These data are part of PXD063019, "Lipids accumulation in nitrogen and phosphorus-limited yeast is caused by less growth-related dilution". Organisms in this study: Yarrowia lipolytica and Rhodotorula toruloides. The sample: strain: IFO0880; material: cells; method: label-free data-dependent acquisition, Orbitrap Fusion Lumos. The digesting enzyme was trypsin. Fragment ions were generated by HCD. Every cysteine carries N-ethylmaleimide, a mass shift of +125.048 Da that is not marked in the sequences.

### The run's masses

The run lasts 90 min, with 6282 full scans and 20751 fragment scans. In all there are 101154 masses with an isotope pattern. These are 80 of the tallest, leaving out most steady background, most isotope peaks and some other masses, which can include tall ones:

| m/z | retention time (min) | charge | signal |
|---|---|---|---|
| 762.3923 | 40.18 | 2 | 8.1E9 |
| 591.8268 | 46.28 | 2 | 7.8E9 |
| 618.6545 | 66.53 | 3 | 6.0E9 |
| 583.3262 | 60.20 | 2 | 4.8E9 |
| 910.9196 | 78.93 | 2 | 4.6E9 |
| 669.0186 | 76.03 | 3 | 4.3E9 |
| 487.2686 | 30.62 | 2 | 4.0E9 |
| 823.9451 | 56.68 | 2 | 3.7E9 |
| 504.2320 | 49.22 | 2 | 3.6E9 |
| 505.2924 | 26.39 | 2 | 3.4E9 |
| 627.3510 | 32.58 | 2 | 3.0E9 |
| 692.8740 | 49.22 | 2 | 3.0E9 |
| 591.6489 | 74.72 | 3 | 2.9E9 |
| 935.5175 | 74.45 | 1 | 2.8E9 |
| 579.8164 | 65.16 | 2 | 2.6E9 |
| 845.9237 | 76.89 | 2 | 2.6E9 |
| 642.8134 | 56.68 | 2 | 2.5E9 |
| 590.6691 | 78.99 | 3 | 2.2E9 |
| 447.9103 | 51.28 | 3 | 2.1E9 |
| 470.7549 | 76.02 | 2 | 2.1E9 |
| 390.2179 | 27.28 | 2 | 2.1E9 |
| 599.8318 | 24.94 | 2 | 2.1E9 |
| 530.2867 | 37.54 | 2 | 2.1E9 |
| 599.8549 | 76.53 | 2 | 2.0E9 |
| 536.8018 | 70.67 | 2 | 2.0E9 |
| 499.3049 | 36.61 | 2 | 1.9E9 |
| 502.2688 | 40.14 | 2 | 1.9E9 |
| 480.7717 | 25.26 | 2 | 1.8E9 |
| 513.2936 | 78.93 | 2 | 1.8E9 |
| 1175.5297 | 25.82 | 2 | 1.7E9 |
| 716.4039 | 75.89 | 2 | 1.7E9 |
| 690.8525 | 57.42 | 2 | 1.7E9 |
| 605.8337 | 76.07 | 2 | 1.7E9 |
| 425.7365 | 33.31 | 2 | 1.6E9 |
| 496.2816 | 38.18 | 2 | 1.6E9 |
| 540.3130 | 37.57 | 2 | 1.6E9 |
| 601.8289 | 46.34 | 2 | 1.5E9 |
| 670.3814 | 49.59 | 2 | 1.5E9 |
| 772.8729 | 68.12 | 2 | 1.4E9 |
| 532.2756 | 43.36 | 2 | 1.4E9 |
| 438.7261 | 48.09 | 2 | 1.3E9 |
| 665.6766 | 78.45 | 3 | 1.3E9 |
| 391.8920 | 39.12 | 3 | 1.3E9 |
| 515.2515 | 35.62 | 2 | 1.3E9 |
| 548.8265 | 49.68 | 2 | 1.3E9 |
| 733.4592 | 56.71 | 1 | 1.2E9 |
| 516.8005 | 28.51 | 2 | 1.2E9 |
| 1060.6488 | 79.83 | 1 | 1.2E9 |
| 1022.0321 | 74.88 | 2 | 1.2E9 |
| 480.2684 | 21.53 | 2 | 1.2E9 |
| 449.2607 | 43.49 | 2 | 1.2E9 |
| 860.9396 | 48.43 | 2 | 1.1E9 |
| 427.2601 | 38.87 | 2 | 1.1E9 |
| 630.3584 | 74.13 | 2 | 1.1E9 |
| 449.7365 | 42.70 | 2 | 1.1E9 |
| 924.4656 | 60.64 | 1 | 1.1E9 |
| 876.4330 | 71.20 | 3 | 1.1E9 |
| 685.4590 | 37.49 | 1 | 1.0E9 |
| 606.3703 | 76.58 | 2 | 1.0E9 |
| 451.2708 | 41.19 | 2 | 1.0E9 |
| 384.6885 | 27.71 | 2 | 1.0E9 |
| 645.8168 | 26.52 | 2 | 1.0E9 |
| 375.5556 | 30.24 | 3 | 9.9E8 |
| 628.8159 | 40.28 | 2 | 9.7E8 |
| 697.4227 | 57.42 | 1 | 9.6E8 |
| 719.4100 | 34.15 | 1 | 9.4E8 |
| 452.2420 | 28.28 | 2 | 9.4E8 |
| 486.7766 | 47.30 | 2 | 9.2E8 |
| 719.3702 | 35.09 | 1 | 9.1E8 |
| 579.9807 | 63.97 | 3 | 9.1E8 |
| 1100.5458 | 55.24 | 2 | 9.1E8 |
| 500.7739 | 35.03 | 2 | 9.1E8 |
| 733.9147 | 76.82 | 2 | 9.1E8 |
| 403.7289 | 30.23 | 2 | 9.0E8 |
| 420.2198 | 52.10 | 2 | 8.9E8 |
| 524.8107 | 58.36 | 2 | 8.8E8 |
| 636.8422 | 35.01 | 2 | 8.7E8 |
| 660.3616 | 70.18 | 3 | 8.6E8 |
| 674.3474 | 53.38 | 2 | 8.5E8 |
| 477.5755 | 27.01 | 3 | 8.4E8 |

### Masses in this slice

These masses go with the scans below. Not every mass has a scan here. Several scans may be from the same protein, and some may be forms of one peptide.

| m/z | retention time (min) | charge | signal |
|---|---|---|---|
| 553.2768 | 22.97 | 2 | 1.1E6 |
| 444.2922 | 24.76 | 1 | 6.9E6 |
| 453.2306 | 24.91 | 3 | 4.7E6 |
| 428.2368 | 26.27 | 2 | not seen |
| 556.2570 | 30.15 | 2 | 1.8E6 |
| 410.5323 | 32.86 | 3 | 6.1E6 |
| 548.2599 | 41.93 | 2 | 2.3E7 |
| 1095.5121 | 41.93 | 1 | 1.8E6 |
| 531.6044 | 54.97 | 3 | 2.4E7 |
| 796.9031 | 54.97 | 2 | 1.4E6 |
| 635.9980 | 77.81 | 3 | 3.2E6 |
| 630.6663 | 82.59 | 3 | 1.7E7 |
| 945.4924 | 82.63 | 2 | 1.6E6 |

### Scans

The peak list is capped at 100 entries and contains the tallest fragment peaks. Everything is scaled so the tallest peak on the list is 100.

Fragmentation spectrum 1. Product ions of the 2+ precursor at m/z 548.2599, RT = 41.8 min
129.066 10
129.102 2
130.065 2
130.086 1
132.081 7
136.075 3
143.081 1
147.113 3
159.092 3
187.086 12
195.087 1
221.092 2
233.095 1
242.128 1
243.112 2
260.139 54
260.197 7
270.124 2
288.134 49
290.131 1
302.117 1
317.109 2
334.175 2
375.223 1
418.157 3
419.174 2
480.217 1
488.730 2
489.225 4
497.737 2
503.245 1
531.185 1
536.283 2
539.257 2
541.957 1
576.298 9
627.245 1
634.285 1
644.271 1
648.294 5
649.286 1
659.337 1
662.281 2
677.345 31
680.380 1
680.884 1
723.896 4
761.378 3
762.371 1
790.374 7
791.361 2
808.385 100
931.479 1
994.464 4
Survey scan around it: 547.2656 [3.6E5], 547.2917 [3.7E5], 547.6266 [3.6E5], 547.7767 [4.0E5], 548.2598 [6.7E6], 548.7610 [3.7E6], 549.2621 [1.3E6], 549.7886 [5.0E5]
Plausible peptides:
1. TWMTSNDIK: 0.99
Labelled peaks: 129.102 [y1-H2O+]; 130.086 [y1-NH3+]; 147.113 [y1+]; 159.092 [immonium W]; 233.095 [MT internal]; 260.139 [a2+]; 260.197 [y2+]; 270.124 [b2-H2O+]; 288.134 [b2+]; 317.109 [SND internal]; 375.223 [y3+]; 418.157 [TSND internal]; 419.174 [b3+]; 488.730 [y8-H2O++]; 489.225 [y8-NH3++]; 497.737 [y8++]; 539.257 [precursor-H2O++]; 576.298 [y5+]; 659.337 [y6-H2O+]; 677.345 [y6+]; 790.374 [y7-H2O+]; 791.361 [y7-NH3+]; 808.385 [y7+]; 994.464 [y8+]

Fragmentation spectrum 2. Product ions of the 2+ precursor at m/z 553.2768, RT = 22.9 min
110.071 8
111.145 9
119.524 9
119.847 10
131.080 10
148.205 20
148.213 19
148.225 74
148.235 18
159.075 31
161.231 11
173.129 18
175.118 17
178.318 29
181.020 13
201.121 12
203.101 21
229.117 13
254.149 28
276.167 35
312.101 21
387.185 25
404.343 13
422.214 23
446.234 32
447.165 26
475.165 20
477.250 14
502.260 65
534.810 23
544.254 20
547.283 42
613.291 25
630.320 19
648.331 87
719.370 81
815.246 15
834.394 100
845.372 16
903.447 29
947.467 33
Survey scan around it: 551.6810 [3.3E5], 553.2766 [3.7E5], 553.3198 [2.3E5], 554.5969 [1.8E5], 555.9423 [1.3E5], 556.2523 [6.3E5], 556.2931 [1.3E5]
Plausible peptides:
1. ASLDATTSRPS: 0.99
Labelled peaks: 131.080 [a2+]; 159.075 [b2+]; 173.129 [SL-CO internal]; 201.121 [SL internal]; 203.101 [y2+]; 229.117 [LD internal]; 254.149 [b3-H2O+]; 387.185 [b4+]; 446.234 [y4+]; 547.283 [y5+]; 630.320 [y6-H2O+]; 648.331 [y6+]; 719.370 [y7+]; 834.394 [y8+]; 903.447 [b9+]; 947.467 [y9+]

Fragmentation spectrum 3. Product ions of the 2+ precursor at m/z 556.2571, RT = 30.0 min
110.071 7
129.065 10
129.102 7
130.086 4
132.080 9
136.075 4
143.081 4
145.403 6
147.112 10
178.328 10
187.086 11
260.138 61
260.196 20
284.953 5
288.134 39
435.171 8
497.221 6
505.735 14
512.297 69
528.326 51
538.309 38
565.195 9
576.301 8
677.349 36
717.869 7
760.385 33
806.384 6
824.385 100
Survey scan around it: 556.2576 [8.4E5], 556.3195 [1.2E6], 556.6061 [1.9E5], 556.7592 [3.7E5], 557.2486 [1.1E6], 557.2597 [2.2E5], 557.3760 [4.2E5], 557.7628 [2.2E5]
Compared with scan 1, the neutral mass is about 15.99 Da heavier. The peaks in common include scan 1's b2+, y1+, y2+, y5+ and y6+. Shifted by that mass, divided by the ion's charge: scan 1's b3+ to 435.171, y7+ to 824.385, y8++ to 505.735.
Plausible peptides:
1. TWM(ox)TSNDIK: 0.99
Labelled peaks: 129.102 [y1-H2O+]; 130.086 [y1-NH3+]; 147.112 [y1+]; 260.138 [a2+]; 260.196 [y2+]; 288.134 [b2+]; 435.171 [b3+]; 497.221 [y8-NH3++]; 505.735 [y8++]; 576.301 [y5+]; 677.349 [y6+]; 760.385 [y7-CH4SO+]; 824.385 [y7+]

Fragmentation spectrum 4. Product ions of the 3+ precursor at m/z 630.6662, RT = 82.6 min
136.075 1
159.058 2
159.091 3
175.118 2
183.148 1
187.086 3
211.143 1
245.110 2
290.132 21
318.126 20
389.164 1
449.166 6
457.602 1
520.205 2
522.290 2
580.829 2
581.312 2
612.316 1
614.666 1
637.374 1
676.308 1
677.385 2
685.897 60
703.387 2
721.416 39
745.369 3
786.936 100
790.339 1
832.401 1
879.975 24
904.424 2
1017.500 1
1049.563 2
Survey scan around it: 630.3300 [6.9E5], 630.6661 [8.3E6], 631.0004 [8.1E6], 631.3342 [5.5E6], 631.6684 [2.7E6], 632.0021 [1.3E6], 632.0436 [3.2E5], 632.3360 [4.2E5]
Plausible peptides:
1. MWMAPLTTVGNLPFRR: 0.90
Labelled peaks: 159.091 [immonium W]; 175.118 [y1+]; 183.148 [PL-CO internal]; 211.143 [PL internal]; 290.132 [a2+]; 318.126 [b2+]; 389.164 [WMA internal]; 449.166 [b3+]; 520.205 [b4+]; 580.829 [y10++]; 637.374 [y11++]; 677.385 [y12-NH3++]; 685.897 [y12++]; 721.416 [y13++]; 786.936 [y14++]; 879.975 [y15++]

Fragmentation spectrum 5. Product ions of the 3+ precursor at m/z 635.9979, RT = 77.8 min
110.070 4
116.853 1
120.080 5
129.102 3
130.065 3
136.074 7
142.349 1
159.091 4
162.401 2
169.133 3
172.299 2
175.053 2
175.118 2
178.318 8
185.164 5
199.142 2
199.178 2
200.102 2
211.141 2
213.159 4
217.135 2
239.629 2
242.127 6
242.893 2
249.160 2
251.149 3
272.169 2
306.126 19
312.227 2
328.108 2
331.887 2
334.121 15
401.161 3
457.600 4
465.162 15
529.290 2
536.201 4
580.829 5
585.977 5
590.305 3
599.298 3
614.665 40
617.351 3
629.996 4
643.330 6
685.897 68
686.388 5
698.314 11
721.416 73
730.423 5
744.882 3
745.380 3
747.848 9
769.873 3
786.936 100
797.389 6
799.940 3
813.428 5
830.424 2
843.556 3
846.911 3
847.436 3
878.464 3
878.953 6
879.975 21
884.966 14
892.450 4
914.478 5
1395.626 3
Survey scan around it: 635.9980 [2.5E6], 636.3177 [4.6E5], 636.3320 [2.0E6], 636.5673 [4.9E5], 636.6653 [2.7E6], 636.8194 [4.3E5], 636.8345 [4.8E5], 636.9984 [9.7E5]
Compared with scan 4, the neutral mass is about 16.00 Da heavier. Recurring here: that scan's y1+, y10++, y12++, y13++, y14++ and y15++. Moved by the same mass: that scan's b2+ to 334.121, b3+ to 465.162, b4+ to 536.201.
Plausible peptides:
1. M(ox)WMAPLTTVGNLPFRR: 0.90
Labelled peaks: 120.080 [immonium F]; 159.091 [immonium W]; 175.118 [y1+]; 306.126 [a2+]; 334.121 [b2+]; 401.161 [b3-CH4SO+]; 465.162 [b3+]; 536.201 [b4+]; 580.829 [y10++]; 614.665 [precursor-CH4SO+++]; 629.996 [precursor-H2O+++]; 685.897 [y12++]; 721.416 [y13++]; 786.936 [y14++]; 879.975 [y15++]

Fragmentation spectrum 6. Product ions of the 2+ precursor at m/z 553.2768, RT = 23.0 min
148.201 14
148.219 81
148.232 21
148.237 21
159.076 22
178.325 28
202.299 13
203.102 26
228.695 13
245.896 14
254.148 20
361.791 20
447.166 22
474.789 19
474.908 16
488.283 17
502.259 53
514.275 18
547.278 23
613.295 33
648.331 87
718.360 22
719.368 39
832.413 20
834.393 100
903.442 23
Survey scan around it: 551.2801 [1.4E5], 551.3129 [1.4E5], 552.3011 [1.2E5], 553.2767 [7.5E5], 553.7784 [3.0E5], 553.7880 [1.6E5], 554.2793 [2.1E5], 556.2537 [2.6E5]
Same precursor as scan 2 and at about the same time. The peaks in common include that scan's b2+, b9+, y2+, y5+, y6+, y7+ and y8+.
Plausible peptides:
1. ASLDATTSRPS: 0.99
Labelled peaks: 159.076 [b2+]; 203.102 [y2+]; 254.148 [b3-H2O+]; 547.278 [y5+]; 648.331 [y6+]; 719.368 [y7+]; 834.393 [y8+]; 903.442 [b9+]

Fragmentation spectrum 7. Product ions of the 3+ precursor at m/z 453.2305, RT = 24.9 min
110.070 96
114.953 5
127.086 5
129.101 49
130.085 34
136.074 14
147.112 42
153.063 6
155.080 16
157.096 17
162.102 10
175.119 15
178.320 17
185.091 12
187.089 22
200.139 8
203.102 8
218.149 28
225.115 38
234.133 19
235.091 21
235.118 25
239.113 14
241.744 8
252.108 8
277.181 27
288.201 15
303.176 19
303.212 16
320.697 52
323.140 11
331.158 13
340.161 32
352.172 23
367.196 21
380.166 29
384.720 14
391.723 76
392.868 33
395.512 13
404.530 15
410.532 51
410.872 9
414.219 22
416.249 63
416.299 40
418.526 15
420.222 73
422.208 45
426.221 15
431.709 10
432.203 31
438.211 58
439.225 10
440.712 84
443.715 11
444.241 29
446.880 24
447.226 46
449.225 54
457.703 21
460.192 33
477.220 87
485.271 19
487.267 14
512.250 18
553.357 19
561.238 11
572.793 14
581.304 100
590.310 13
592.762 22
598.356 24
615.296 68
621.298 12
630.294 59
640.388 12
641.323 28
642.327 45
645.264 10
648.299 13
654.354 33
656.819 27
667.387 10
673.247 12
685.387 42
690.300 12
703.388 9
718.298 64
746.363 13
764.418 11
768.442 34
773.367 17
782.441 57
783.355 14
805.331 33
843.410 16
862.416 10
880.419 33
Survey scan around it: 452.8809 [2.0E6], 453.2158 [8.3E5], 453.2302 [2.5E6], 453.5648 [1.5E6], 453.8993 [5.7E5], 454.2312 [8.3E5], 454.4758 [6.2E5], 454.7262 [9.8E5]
Plausible peptides:
1. CRFGESHIRK: 0.90
Labelled peaks: 110.070 [immonium H]; 129.101 [y1-H2O+]; 130.085 [y1-NH3+]; 147.112 [y1+]; 200.139 [y3-NH3++]; 277.181 [y4++]; 303.212 [y2+]; 320.697 [y5++]; 416.299 [y3+]; 447.226 [precursor-H2O+++]; 487.267 [y8++]; 553.357 [y4+]; 640.388 [y5+]; 690.300 [a5+]; 718.298 [b5+]; 805.331 [b6+]

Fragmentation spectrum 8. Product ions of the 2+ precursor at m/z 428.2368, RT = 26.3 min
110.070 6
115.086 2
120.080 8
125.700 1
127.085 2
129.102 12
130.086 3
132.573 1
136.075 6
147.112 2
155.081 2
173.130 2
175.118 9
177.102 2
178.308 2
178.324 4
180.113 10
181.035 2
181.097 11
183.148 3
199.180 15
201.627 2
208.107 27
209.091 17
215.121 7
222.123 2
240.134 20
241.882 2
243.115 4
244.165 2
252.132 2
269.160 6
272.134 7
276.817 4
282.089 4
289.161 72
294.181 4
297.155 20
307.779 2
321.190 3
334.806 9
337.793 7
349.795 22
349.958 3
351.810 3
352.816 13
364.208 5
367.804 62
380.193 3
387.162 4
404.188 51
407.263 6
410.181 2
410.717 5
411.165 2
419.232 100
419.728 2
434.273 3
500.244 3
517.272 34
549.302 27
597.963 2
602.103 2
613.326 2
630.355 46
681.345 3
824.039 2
Plausible peptides:
1. QPLIDNR: 0.98
Labelled peaks: 175.118 [y1+]; 208.107 [b2-H2O+]; 209.091 [b2-NH3+]; 272.134 [y2-NH3+]; 289.161 [y2+]; 321.190 [b3-H2O+]; 364.208 [y6++]; 387.162 [y3-NH3+]; 404.188 [y3+]; 419.232 [precursor-H2O++]; 419.728 [precursor-NH3++]; 434.273 [b4-H2O+]; 500.244 [y4-NH3+]; 517.272 [y4+]; 549.302 [b5-H2O+]; 613.326 [y5-NH3+]; 630.355 [y5+]

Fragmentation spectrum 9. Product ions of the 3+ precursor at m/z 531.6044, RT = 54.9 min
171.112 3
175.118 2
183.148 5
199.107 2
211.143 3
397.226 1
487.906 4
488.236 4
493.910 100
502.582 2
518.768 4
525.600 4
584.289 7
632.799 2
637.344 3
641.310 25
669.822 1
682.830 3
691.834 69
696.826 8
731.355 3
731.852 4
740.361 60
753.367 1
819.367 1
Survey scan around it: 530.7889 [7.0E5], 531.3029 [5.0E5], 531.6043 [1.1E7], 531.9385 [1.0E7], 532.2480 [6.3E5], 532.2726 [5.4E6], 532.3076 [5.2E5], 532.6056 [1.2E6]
Plausible peptides:
1. LPTNMNERPFAFR: 0.99
Labelled peaks: 171.112 [PT-CO internal]; 175.118 [y1+]; 183.148 [a2+]; 199.107 [PT internal]; 211.143 [b2+]; 397.226 [y6++]; 493.910 [y12+++]; 518.768 [y8++]; 525.600 [precursor-H2O+++]; 584.289 [y9++]; 632.799 [y10-NH3++]; 637.344 [y5+]; 641.310 [y10++]; 682.830 [y11-H2O++]; 691.834 [y11++]; 731.355 [y12-H2O++]; 731.852 [y12-NH3++]; 740.361 [y12++]

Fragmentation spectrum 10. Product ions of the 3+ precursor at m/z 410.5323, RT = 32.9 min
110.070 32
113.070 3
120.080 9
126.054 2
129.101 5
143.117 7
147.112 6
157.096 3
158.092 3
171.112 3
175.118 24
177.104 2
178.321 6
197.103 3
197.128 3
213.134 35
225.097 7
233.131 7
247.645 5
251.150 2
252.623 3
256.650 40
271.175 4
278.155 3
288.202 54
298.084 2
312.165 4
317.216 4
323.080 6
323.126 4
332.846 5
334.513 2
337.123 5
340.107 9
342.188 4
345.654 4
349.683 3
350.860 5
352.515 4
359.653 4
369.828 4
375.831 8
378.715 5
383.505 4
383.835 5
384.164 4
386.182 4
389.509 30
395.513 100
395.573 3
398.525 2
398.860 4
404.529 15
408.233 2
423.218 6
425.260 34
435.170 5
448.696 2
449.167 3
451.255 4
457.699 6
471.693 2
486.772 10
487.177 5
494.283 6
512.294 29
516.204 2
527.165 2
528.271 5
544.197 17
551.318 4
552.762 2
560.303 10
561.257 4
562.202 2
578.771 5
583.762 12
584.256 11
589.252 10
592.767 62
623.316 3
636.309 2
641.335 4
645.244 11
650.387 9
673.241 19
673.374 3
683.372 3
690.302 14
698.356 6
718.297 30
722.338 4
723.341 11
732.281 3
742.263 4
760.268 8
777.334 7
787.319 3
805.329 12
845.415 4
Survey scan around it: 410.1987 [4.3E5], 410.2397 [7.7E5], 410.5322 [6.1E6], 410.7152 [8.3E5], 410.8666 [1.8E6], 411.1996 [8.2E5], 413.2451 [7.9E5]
Relative to scan 7, this peptide measures about 128.09 Da lighter. The peaks in common include scan 7's b5+ and b6+. Shifted by that mass, divided by the ion's charge: scan 7's y2+ to 175.118 (y1+ here), y3+ to 288.202 (y2+ here), y4+ to 425.260 (y3+ here), y4++ to 213.134 (y3++ here), y5+ to 512.294 (y4+ here).
Plausible peptides:
1. CRFGESHIR: 0.99
Labelled peaks: 110.070 [immonium H]; 120.080 [immonium F]; 158.092 [y1-NH3+]; 175.118 [y1+]; 197.103 [SH-CO internal]; 213.134 [y3++]; 225.097 [SH internal]; 247.645 [y4-H2O++]; 251.150 [HI internal]; 256.650 [y4++]; 271.175 [y2-NH3+]; 288.202 [y2+]; 312.165 [y5-H2O++]; 334.513 [y8+++]; 349.683 [y6++]; 359.653 [b5++]; 404.529 [precursor-H2O+++]; 408.233 [y3-NH3+]; 423.218 [y7++]; 425.260 [y3+]; 471.693 [b7++]; 494.283 [y4-H2O+]; 512.294 [y4+]; 561.257 [a4+]; 589.252 [b4+]; 623.316 [y5-H2O+]; 641.335 [y5+]; 690.302 [a5+]; 698.356 [y6+]; 718.297 [b5+]; 777.334 [a6+]; 787.319 [b6-H2O+]; 805.329 [b6+]; 845.415 [y7+]

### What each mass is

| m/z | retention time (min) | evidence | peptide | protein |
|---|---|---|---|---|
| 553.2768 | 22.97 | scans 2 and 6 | ASLDATTSRPS | General negative regulator of transcription subunit (A0A0K3CKE2) |
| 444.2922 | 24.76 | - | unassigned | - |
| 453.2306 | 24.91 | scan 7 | CRFGESHIRK | tRNA-dihydrouridine(47) synthase [NAD(P)(+)] (A0A0K3CR54) |
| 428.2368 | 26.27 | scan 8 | QPLIDNR | General negative regulator of transcription subunit (A0A0K3CKE2) |
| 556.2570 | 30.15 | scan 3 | TWM(ox)TSNDIK | General negative regulator of transcription subunit (A0A0K3CKE2) |
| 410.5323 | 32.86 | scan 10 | CRFGESHIR | tRNA-dihydrouridine(47) synthase [NAD(P)(+)] (A0A0K3CR54) |
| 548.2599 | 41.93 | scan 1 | TWMTSNDIK | General negative regulator of transcription subunit (A0A0K3CKE2) |
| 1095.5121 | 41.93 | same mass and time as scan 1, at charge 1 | TWMTSNDIK | General negative regulator of transcription subunit (A0A0K3CKE2) |
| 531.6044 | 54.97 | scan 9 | LPTNMNERPFAFR | tRNA-dihydrouridine(47) synthase [NAD(P)(+)] (A0A0K3CR54) |
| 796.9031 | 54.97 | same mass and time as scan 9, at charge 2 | LPTNMNERPFAFR | tRNA-dihydrouridine(47) synthase [NAD(P)(+)] (A0A0K3CR54) |
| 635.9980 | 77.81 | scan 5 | M(ox)WMAPLTTVGNLPFRR | tRNA-dihydrouridine(47) synthase [NAD(P)(+)] (A0A0K3CR54) |
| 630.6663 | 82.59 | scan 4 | MWMAPLTTVGNLPFRR | tRNA-dihydrouridine(47) synthase [NAD(P)(+)] (A0A0K3CR54) |
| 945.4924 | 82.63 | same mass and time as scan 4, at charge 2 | MWMAPLTTVGNLPFRR | tRNA-dihydrouridine(47) synthase [NAD(P)(+)] (A0A0K3CR54) |

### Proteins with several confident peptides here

- Scans 1, 2, 3, 6 and 8: 3 peptides of General negative regulator of transcription subunit (FGENESH: predicted gene_6.469, A0A0K3CKE2). These scans cover residues 57-65, 68-74 and 291-301 of its 636 residues.
- Scans 4, 5, 7, 9 and 10: 4 peptides of tRNA-dihydrouridine(47) synthase [NAD(P)(+)] (FGENESH: predicted gene_15.92, A0A0K3CR54). These scans cover residues 263-272, 458-473 and 757-769 of its 819 residues.